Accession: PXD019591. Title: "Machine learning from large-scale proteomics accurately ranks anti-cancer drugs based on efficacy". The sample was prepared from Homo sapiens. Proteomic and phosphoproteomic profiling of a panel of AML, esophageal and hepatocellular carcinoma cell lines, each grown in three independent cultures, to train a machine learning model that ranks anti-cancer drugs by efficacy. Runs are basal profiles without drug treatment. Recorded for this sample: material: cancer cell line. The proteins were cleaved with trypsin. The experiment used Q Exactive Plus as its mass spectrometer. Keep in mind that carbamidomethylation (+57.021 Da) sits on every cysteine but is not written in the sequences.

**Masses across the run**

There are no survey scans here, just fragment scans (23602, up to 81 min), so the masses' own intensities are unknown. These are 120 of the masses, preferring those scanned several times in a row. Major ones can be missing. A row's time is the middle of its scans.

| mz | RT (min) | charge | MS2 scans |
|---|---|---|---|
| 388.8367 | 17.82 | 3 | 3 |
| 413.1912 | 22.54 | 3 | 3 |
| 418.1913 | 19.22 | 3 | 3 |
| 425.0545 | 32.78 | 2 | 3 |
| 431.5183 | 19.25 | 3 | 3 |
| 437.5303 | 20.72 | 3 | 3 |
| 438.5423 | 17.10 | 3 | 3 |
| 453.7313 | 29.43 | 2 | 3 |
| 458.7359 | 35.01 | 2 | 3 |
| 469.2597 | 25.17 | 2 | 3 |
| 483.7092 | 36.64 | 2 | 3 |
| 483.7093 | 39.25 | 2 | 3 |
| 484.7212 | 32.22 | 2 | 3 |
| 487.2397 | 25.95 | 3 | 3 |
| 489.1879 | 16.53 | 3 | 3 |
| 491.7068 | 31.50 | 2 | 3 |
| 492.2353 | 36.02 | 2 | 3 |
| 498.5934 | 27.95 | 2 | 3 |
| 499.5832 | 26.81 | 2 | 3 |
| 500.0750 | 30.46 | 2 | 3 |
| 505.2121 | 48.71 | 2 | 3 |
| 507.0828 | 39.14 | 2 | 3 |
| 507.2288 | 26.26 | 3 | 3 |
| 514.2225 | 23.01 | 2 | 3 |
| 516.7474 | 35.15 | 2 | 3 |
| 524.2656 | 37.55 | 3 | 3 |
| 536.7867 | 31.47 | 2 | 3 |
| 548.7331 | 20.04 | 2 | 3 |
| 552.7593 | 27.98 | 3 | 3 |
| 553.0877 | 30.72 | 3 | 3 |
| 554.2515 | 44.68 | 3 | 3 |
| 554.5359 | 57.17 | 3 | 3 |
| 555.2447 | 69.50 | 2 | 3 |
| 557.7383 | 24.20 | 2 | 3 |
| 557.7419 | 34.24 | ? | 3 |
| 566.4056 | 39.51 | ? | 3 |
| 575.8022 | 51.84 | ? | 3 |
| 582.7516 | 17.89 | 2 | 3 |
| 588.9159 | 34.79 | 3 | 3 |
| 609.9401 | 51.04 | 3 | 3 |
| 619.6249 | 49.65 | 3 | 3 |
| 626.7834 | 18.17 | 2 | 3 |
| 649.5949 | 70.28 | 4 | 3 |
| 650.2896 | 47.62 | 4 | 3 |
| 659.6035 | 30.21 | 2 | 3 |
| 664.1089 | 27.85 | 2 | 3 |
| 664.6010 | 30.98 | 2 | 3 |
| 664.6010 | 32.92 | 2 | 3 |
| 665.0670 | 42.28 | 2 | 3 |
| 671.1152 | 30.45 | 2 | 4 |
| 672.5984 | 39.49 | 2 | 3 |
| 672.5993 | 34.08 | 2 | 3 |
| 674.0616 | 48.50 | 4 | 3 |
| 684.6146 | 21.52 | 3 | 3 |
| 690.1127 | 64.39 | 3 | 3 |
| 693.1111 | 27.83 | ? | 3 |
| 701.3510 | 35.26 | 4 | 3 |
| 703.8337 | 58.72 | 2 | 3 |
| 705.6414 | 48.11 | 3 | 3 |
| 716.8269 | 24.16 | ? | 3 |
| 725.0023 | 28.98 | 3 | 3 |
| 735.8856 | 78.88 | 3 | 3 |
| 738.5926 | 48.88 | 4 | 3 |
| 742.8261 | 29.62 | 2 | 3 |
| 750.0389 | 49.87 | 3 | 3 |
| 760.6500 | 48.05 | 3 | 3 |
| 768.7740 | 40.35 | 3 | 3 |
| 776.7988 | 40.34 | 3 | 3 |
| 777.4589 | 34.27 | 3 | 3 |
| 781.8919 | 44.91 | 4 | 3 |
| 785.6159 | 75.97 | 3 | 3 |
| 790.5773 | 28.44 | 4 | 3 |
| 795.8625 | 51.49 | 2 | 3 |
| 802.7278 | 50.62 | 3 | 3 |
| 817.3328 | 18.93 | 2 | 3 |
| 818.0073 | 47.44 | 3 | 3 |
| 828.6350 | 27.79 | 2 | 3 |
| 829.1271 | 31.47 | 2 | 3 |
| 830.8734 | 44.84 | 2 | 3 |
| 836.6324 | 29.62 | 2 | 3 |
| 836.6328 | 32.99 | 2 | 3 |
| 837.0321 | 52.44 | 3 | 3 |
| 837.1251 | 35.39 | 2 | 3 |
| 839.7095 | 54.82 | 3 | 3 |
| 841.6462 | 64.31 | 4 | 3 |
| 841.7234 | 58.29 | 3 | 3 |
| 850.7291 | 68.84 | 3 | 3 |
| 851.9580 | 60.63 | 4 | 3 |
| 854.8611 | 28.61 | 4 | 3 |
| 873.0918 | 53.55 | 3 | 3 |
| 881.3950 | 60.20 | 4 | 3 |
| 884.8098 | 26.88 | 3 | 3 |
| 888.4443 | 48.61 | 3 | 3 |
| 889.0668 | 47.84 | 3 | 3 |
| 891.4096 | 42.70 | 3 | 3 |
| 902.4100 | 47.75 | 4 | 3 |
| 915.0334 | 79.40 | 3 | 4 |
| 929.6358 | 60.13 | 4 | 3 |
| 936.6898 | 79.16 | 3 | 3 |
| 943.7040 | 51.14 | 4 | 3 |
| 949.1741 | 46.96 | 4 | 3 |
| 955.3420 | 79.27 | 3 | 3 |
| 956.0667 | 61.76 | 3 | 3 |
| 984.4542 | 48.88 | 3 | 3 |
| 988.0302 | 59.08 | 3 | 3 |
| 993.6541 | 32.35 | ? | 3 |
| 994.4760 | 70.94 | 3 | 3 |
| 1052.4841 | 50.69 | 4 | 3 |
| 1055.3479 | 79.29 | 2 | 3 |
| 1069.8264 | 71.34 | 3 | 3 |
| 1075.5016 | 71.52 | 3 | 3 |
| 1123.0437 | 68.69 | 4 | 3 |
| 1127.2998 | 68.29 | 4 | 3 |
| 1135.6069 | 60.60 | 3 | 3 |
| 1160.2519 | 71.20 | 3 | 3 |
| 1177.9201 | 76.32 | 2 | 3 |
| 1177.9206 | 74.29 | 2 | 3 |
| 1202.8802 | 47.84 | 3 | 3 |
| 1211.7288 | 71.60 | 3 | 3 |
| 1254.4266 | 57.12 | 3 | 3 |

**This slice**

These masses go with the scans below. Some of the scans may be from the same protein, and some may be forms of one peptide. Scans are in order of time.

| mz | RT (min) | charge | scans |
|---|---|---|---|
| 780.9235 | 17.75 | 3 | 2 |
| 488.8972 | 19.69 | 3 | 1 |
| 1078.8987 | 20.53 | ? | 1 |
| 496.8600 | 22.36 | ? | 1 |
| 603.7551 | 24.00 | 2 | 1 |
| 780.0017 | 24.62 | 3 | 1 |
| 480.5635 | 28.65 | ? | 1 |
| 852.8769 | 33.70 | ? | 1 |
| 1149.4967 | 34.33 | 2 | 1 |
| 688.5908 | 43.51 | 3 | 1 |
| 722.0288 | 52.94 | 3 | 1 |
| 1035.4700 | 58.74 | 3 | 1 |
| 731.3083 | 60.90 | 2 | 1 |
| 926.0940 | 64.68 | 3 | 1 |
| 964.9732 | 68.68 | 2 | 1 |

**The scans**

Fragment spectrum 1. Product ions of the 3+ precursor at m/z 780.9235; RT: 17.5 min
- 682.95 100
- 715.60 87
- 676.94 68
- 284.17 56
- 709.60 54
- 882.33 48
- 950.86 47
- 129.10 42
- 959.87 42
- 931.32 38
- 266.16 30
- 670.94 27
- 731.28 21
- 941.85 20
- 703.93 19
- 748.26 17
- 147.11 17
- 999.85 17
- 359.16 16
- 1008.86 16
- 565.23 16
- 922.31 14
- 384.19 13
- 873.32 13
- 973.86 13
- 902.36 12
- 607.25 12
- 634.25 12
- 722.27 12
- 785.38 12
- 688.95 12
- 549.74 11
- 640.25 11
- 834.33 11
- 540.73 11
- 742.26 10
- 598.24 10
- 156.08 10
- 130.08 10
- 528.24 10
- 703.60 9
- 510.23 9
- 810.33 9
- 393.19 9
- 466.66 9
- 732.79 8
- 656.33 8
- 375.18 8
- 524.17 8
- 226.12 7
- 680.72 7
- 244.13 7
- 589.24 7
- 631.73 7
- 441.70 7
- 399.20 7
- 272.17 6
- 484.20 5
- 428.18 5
Ion assignments: 147.11 -> y(1) +K, 284.17 -> y(2) +H, 399.20 -> y(3) +D, 528.24 -> y(4) +E, 656.33 -> y(5) +K, 785.38 -> y(6) +E, 393.19 -> y(6) 2+, 244.13 -> b(2) +KD, 359.16 -> b(3) +D, 129.10 -> y(1)-H2O, 130.08 -> y(1)-NH3, 266.16 -> y(2)-H2O, 510.23 -> y(4)-H2O, 384.19 -> y(6)-H2O 2+, 441.70 -> y(7)-H2O 2+, 549.74 -> y(9)-H3PO4 2+, 607.25 -> y(10)-H3PO4 2+, 226.12 -> b(2)-H2O, 428.18 -> b(4)-H3PO4, 565.23 -> b(5)-H3PO4, 466.66 -> b(8)-H3PO4 2+, 524.17 -> b(9)-H3PO4 2+, 748.26 -> parent-H3PO4 3+
Peptide: KDDS(ph)HS(ph)AEDS(ph)EDEKEDHK (0.95)

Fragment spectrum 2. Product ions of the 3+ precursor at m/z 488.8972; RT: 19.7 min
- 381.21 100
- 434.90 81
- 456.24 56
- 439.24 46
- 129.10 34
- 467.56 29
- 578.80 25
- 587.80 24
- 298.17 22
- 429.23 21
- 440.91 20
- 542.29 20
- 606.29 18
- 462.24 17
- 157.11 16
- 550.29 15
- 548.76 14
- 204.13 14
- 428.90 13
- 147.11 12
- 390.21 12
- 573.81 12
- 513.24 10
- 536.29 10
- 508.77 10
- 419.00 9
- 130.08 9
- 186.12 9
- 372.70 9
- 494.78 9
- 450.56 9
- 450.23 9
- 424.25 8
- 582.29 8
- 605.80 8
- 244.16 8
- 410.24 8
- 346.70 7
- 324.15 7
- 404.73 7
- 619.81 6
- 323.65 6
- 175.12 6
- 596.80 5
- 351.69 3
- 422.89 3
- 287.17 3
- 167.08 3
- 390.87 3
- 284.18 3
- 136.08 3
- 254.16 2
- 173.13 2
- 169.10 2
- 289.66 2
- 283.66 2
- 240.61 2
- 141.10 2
Ion assignments: 147.11 -> y(1) +K, 204.13 -> y(2) +G, 606.29 -> y(6), 254.16 -> b(2) +RP, 439.24 -> b(5) +AGG, 298.17 -> b(6) 2+ +R, 346.70 -> b(7) 2+ +P, 129.10 -> y(1)-H2O, 130.08 -> y(1)-NH3, 186.12 -> y(2)-H2O, 287.17 -> y(3)-CH4SO, 542.29 -> y(6)-CH4SO, 605.80 -> y(13)-H3PO4 2+, 289.66 -> b(6)-NH3 2+, 381.21 -> b(8)-H3PO4 2+, 513.24 -> b(10)-H2O 2+, 508.77 -> b(11)-H3PO4 2+, 548.76 -> b(11)-H2O 2+, 582.29 -> b(12)-H3PO4 2+, 456.24 -> parent-H3PO4 3+, 467.56 -> parent-CH4SO 3+, 141.10 -> internal PA-CO, 169.10 -> internal PA, 536.29 -> internal PAGGRP
Peptide: RPAGGRPS(ph)PSAM(ox)GK (0.99)

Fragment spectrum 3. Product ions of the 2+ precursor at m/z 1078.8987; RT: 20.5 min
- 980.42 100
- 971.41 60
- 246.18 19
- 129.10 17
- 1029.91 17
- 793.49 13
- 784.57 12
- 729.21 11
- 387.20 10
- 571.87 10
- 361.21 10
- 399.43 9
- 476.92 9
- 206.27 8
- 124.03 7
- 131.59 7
Ion assignments: 246.18 -> y(2) +VK, 361.21 -> y(3) +D, 387.20 -> b(4), 129.10 -> y(1)-H2O, 1029.91 -> parent-H3PO4 2+
Peptide: SGKNS(ph)QEDSEDS(ph)EDKDVK (0.20); alternatively SGKNSQEDS(ph)EDS(ph)EDKDVK (0.15); alternatively SGKNS(ph)QEDS(ph)EDSEDKDVK (0.15)

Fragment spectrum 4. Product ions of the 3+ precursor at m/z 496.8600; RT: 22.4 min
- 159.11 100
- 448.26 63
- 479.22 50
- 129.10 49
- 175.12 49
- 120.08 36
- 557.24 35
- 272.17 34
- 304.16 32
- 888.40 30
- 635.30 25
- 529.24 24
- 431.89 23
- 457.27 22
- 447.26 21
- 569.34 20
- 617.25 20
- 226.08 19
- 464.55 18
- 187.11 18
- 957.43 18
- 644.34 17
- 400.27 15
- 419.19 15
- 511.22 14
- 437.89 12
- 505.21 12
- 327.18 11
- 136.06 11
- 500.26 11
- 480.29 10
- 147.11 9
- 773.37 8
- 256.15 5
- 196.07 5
Ion assignments: 175.12 -> y(1) +R, 272.17 -> y(2) +P, 400.27 -> y(3) +K, 644.34 -> y(5) +DE, 773.37 -> y(6) +E, 888.40 -> y(7) +D, 187.11 -> b(2) +SV, 256.15 -> y(4)-H2O 2+, 957.43 -> y(8)-H3PO4, 479.22 -> y(8)-H3PO4 2+, 159.11 -> a(2)
Peptide: SVSCS(ph)DEDEKPR (0.90); alternatively SVS(ph)CSDEDEKPR (0.05)

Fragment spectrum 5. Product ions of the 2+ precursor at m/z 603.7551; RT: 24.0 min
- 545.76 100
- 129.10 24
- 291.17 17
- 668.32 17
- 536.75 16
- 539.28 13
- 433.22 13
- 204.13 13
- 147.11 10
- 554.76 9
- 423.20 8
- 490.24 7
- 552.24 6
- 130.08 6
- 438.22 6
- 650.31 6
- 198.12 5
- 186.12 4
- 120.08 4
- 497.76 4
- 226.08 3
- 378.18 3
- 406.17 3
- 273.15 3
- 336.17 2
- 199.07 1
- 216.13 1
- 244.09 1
Ion assignments: 147.11 -> y(1) +K, 204.13 -> y(2) +G, 291.17 -> y(3) +S, 539.28 -> y(5) +TF, 668.32 -> y(6) +E, 244.09 -> b(2) +EN, 129.10 -> y(1)-H2O, 130.08 -> y(1)-NH3, 186.12 -> y(2)-H2O, 273.15 -> y(3)-H2O, 650.31 -> y(6)-H2O, 433.22 -> y(8)-H3PO4 2+, 490.24 -> y(9)-H3PO4 2+, 226.08 -> b(2)-H2O, 554.76 -> parent-H3PO4 2+, 120.08 -> immonium F
Peptide: ENS(ph)KETFSGK (0.99)

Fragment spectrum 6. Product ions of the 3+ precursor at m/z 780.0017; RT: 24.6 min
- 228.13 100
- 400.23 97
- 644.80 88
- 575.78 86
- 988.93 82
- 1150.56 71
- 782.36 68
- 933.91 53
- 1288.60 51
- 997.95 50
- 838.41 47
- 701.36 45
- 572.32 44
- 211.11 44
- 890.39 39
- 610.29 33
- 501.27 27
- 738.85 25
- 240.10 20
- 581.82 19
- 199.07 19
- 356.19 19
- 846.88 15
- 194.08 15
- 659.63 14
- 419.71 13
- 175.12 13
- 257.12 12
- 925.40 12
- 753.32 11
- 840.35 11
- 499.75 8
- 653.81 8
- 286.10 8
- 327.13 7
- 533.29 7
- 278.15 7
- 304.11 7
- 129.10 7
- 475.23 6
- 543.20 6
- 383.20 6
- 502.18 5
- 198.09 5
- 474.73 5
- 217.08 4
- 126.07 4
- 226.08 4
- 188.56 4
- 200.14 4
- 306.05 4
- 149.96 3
Ion assignments: 175.12 -> y(1) +R, 400.23 -> y(4) +PGA, 501.27 -> y(5) +T, 572.32 -> y(6) +A, 701.36 -> y(7) +E, 838.41 -> y(8) +H, 419.71 -> y(8) 2+, 1150.56 -> y(11) +PSQ, 575.78 -> y(11) 2+, 753.32 -> y(14) 2+ +TSS(ph), 840.35 -> y(16) 2+ +SS, 228.13 -> b(2) +VQ, 356.19 -> b(3) +Q, 383.20 -> y(4)-NH3, 278.15 -> y(6)-NH3 2+, 474.73 -> y(9)-H2O 2+, 475.23 -> y(9)-NH3 2+, 610.29 -> y(12)-H3PO4 2+, 653.81 -> y(13)-H3PO4 2+, 211.11 -> b(2)-NH3, 997.95 -> b(20)-H3PO4 2+, 200.14 -> a(2), 199.07 -> internal SE-H2O, 217.08 -> internal SE, 257.12 -> internal QQ, 286.10 -> internal SSE-H2O, 304.11 -> internal SSE
Peptide: VQQSSESSTSS(ph)PSQHEATPGAR (0.95)

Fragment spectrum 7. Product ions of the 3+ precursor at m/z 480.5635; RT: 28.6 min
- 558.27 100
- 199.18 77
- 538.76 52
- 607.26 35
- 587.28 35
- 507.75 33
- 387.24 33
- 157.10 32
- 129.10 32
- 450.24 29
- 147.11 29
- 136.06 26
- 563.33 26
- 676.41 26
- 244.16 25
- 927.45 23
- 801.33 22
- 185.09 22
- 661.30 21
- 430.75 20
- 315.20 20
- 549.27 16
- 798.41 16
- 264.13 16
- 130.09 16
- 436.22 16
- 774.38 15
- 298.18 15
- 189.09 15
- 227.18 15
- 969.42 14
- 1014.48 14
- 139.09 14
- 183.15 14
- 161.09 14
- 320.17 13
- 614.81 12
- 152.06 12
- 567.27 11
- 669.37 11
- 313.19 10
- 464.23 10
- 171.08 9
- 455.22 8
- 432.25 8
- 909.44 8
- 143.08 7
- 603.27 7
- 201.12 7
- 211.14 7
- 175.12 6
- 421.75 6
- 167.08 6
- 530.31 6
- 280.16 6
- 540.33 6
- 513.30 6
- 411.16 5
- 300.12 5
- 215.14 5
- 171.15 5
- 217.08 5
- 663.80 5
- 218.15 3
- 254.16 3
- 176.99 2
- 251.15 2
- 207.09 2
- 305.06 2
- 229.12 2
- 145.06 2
Ion assignments: 147.11 -> y(1) +K, 218.15 -> y(2) +A, 315.20 -> y(3) +P, 607.26 -> y(10) 2+, 663.80 -> y(11) 2+ +I, 227.18 -> b(2) +LI, 129.10 -> y(1)-H2O, 130.09 -> y(1)-NH3, 201.12 -> y(2)-NH3, 298.18 -> y(3)-NH3, 540.33 -> y(5)-H3PO4, 669.37 -> y(6)-H3PO4, 798.41 -> y(7)-H3PO4, 927.45 -> y(8)-H3PO4, 464.23 -> y(8)-H3PO4 2+, 1014.48 -> y(9)-H3PO4, 507.75 -> y(9)-H3PO4 2+, 558.27 -> y(10)-H3PO4 2+, 614.81 -> y(11)-H3PO4 2+, 199.18 -> a(2)
Peptide: LITSEEERS(ph)PAK (0.99)

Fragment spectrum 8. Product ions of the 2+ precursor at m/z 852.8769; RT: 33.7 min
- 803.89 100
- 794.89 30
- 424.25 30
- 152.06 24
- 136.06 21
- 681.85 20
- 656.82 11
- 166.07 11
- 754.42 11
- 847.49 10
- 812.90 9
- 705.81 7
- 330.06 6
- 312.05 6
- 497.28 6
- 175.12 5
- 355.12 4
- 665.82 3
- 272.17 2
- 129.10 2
Ion assignments: 175.12 -> y(1) +R, 272.17 -> y(2) +P, 497.28 -> y(4) +PQ, 847.49 -> y(7) +PPR, 424.25 -> y(7) 2+, 681.85 -> y(12)-H3PO4 2+, 355.12 -> b(3)-H2O, 803.89 -> parent-H3PO4 2+
Peptide: EDQFNGS(ph)PPRPQPR (0.90)

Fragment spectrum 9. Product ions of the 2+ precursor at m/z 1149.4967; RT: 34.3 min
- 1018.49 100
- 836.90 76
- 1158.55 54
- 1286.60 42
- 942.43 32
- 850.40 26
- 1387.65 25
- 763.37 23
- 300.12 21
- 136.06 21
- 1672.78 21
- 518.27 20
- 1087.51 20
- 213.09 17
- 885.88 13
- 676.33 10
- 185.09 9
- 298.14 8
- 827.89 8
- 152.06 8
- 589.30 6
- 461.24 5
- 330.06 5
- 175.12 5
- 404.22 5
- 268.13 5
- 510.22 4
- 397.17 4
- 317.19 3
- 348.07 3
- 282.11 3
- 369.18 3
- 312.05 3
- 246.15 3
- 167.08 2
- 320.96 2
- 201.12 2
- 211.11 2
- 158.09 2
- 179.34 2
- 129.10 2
Ion assignments: 175.12 -> y(1) +R, 246.15 -> y(2) +A, 317.19 -> y(3) +A, 404.22 -> y(4) +S, 461.24 -> y(5) +G, 518.27 -> y(6) +G, 589.30 -> y(7) +A, 676.33 -> y(8) +S, 763.37 -> y(9) +S, 850.40 -> y(10) +S, 1018.49 -> y(12) +PA, 885.88 -> y(20) 2+, 158.09 -> y(1)-NH3, 1087.51 -> y(13)-H3PO4, 1158.55 -> y(14)-H3PO4, 1286.60 -> y(16)-H3PO4, 1387.65 -> y(17)-H3PO4, 1672.78 -> y(20)-H3PO4, 836.90 -> y(20)-H3PO4 2+, 211.11 -> b(2)-H2O, 298.14 -> b(3)-H2O, 510.22 -> b(5)-H2O, 201.12 -> a(2), 167.08 -> internal SP-H2O, 185.09 -> internal SP, 213.09 -> internal PD, 282.11 -> internal SPD-H2O, 300.12 -> internal SPD, 397.17 -> internal SPDP
Peptide: EVSPDPSTTGAAS(ph)PASSSAGGSAAR (0.99)

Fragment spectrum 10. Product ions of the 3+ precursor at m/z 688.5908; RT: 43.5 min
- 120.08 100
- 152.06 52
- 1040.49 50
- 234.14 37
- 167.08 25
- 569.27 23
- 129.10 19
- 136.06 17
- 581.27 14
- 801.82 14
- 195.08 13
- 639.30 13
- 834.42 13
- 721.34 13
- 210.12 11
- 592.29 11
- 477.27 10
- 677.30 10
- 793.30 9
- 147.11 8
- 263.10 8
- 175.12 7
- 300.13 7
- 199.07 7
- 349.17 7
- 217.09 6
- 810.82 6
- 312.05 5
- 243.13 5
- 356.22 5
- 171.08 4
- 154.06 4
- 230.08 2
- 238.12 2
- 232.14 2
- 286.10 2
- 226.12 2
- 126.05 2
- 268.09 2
Ion assignments: 147.11 -> y(1) +K, 234.14 -> y(2) +S, 349.17 -> y(3) +D, 477.27 -> y(4) +K, 592.29 -> y(5) +D, 721.34 -> y(6) +E, 834.42 -> y(7) +L, 199.07 -> b(2) +(pyro)-QS, 129.10 -> y(1)-H2O, 581.27 -> y(10)-H3PO4 2+, 793.30 -> y(13)-H2O 2+, 810.82 -> y(14)-H3PO4 2+, 171.08 -> a(2), 230.08 -> internal DN, 243.13 -> internal EL, 263.10 -> internal FD, 120.08 -> immonium F
Peptide: (pyro)-QSFDDNDS(ph)EELEDKDSK (0.99)

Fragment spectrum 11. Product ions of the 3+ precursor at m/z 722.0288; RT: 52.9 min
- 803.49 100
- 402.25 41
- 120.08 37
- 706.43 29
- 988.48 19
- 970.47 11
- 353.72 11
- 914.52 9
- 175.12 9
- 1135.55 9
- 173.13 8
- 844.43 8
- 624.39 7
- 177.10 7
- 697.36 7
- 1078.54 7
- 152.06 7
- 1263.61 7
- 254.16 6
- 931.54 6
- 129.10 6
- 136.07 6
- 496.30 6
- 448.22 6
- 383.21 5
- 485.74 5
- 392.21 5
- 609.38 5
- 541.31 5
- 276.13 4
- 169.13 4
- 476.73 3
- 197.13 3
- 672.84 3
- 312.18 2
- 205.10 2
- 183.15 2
Ion assignments: 175.12 -> y(1) +R, 312.18 -> y(2) +H, 383.21 -> y(3) +A, 496.30 -> y(4) +L, 609.38 -> y(5) +L, 706.43 -> y(6) +P, 353.72 -> y(6) 2+, 803.49 -> y(7) +P, 402.25 -> y(7) 2+, 931.54 -> y(8) +Q, 254.16 -> b(2) +RP, 541.31 -> b(5) +VTS, 914.52 -> y(8)-NH3, 697.36 -> b(7)-H3PO4, 844.43 -> b(8)-H3PO4, 988.48 -> b(10)-H3PO4, 1135.55 -> b(11)-H3PO4, 1263.61 -> b(12)-H3PO4, 169.13 -> internal PV-CO, 177.10 -> internal GF-CO, 197.13 -> internal PV, 205.10 -> internal GF, 276.13 -> internal FQ, 120.08 -> immonium F
Peptide: RPVTSSS(ph)FSGFQPPLLAHR (0.45); alternatively RPVTSS(ph)SFSGFQPPLLAHR (0.35); alternatively RPVTSSSFS(ph)GFQPPLLAHR (0.10)

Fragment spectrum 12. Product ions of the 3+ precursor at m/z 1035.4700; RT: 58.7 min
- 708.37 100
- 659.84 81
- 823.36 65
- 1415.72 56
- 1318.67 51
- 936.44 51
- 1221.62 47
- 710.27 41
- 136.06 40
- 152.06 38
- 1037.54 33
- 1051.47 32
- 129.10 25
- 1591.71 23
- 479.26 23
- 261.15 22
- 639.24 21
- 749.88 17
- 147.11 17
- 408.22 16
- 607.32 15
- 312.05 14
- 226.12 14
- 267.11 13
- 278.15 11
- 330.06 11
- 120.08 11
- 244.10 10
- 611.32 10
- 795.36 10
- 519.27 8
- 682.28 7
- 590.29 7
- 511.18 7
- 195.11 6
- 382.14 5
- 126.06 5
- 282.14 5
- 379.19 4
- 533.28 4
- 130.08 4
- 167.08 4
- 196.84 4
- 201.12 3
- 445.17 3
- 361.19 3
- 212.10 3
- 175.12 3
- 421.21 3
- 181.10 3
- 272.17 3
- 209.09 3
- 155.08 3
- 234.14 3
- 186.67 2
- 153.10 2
Ion assignments: 147.11 -> y(1) +K, 261.15 -> y(2) +N, 408.22 -> y(3) +F, 479.26 -> y(4) +A, 607.32 -> y(5) +Q, 1037.54 -> y(9), 519.27 -> y(9) 2+, 1221.62 -> y(11) +PS, 611.32 -> y(11) 2+, 1318.67 -> y(12) +P, 659.84 -> y(12) 2+, 1415.72 -> y(13) +P, 708.37 -> y(13) 2+, 267.11 -> b(2) +HE, 382.14 -> b(3) +D, 511.18 -> b(4) +E, 639.24 -> b(5) +Q, 710.27 -> b(6) +A, 823.36 -> b(7) +L, 936.44 -> b(8) +L, 1051.47 -> b(9) +D, 129.10 -> y(1)-H2O, 590.29 -> y(5)-NH3, 749.88 -> y(14)-H3PO4 2+, 1591.71 -> b(14)-H3PO4, 682.28 -> a(6), 795.36 -> a(7), 195.11 -> internal PP, 282.14 -> internal PPS, 379.19 -> internal PPPS, 445.17 -> internal DQNS, 120.08 -> immonium F
Peptide: HEDEQALLDQNSQT(ph)PPPSPFSVQAFNK (0.70); alternatively HEDEQALLDQNS(ph)QTPPPSPFSVQAFNK (0.30)

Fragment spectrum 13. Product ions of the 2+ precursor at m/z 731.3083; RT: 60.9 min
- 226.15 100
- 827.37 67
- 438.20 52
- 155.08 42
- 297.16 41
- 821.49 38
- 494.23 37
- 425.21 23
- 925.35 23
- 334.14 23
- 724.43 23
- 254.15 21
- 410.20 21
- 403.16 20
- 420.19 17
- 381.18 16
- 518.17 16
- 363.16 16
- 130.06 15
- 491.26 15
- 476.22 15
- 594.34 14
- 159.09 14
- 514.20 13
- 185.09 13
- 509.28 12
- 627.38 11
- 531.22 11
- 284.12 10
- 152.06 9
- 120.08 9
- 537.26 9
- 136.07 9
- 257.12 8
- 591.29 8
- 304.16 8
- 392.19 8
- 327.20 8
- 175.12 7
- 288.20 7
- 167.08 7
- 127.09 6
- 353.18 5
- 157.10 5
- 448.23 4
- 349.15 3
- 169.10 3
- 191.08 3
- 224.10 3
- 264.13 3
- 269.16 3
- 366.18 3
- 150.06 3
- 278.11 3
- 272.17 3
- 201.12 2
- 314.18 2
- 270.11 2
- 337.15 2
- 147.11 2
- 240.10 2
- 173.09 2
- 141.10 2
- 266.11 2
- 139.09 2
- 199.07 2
Ion assignments: 150.06 -> y(1) +M, 334.14 -> y(3) +PS, 925.35 -> y(8), 284.12 -> b(3) +(pyro)-QAT, 381.18 -> b(4) +P, 438.20 -> b(5) +G, 537.26 -> b(6) +V, 403.16 -> y(4)-H3PO4, 531.22 -> y(5)-H3PO4, 827.37 -> y(8)-H3PO4, 266.11 -> b(3)-H2O, 363.16 -> b(4)-H2O, 420.19 -> b(5)-H2O, 155.08 -> a(2), 353.18 -> a(4), 410.20 -> a(5), 254.15 -> internal PGV, 297.16 -> internal PAQ, 425.21 -> internal PAQQ
Peptide: (pyro)-QATPGVPAQQS(ph)PSM (0.99)

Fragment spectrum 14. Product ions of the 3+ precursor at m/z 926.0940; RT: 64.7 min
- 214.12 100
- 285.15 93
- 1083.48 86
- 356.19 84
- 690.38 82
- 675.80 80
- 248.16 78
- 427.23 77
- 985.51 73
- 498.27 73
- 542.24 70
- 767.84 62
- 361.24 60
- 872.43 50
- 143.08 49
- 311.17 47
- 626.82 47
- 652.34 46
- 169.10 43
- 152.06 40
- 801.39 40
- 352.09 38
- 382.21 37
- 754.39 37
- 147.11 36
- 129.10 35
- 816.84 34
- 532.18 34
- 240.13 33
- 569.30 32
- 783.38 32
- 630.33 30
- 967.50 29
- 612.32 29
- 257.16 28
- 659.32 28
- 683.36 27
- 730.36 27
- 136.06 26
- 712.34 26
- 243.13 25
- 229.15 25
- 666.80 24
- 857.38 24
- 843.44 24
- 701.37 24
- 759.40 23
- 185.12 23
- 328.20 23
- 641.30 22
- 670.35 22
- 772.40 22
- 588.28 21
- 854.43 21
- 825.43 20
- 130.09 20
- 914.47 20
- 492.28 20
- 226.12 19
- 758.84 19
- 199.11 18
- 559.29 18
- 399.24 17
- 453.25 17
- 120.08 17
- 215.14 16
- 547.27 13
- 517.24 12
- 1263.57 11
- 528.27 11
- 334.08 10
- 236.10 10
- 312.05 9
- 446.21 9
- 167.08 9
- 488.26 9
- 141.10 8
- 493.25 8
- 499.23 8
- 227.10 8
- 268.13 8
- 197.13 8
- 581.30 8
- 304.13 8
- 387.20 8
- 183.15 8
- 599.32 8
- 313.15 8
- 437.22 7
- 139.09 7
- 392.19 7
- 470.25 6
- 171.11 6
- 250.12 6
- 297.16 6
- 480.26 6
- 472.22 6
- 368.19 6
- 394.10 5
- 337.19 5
Ion assignments: no ion series assigned
Peptide: unidentified

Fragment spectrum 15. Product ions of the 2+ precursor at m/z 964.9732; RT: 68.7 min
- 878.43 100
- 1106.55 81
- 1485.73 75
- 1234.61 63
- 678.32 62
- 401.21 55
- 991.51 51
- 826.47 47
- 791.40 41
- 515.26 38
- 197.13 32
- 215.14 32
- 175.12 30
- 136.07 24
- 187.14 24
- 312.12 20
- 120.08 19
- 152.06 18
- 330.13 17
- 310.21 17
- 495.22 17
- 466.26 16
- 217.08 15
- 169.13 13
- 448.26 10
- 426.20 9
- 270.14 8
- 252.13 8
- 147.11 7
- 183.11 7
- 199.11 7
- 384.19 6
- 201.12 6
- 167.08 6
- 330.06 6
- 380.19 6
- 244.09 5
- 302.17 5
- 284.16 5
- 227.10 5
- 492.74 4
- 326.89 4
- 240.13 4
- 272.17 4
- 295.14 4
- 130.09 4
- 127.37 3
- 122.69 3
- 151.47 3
Ion assignments: 175.12 -> y(1) +R, 401.21 -> y(3) +PE, 515.26 -> y(4) +N, 678.32 -> y(5) +Y, 791.40 -> y(6) +I, 878.43 -> y(7) +S, 991.51 -> y(8) +L, 1106.55 -> y(9) +D, 1234.61 -> y(10) +Q, 215.14 -> b(2) +IT, 495.22 -> b(4) +IS(ph), 384.19 -> y(3)-NH3, 197.13 -> b(2)-H2O, 310.21 -> b(3)-H2O, 187.14 -> a(2), 183.11 -> internal SL-H2O, 201.12 -> internal SL, 244.09 -> internal QD
Peptide: ITIS(ph)SLQDLSIYNPER (0.85); alternatively ITISS(ph)LQDLSIYNPER (0.10)

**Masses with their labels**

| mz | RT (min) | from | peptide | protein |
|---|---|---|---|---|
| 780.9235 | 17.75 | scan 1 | KDDS(ph)HS(ph)AEDS(ph)EDEKEDHK | NUCKS1 |
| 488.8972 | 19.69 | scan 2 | RPAGGRPS(ph)PSAM(ox)GK | LARP4B |
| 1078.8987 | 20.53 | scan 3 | SGKNS(ph)QEDSEDS(ph)EDKDVK (only a guess) | NUCKS1, if the peptide is right |
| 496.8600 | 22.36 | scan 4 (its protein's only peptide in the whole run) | SVSCS(ph)DEDEKPR (site uncertain) | EMSY (rests on one peptide) |
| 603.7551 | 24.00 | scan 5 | ENS(ph)KETFSGK | ZMYM4 |
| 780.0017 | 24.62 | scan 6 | VQQSSESSTSS(ph)PSQHEATPGAR | ZC3H11A (or a close relative) |
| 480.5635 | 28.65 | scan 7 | LITSEEERS(ph)PAK | TP53BP1 |
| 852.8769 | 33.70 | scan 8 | EDQFNGS(ph)PPRPQPR | VIRMA |
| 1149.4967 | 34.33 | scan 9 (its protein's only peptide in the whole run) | EVSPDPSTTGAAS(ph)PASSSAGGSAAR | GATA2 (rests on one peptide) |
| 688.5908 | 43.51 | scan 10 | (pyro)-QSFDDNDS(ph)EELEDKDSK | EIF5B |
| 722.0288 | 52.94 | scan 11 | RPVTSSS(ph)FSGFQPPLLAHR (site uncertain) | DEF6 |
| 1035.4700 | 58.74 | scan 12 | HEDEQALLDQNSQT(ph)PPPSPFSVQAFNK (site uncertain) | MYCBP2 |
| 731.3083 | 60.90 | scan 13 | (pyro)-QATPGVPAQQS(ph)PSM | KDM1A |
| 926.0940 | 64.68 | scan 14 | unknown | - |
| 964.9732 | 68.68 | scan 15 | ITIS(ph)SLQDLSIYNPER (site uncertain) | IGF2BP2 |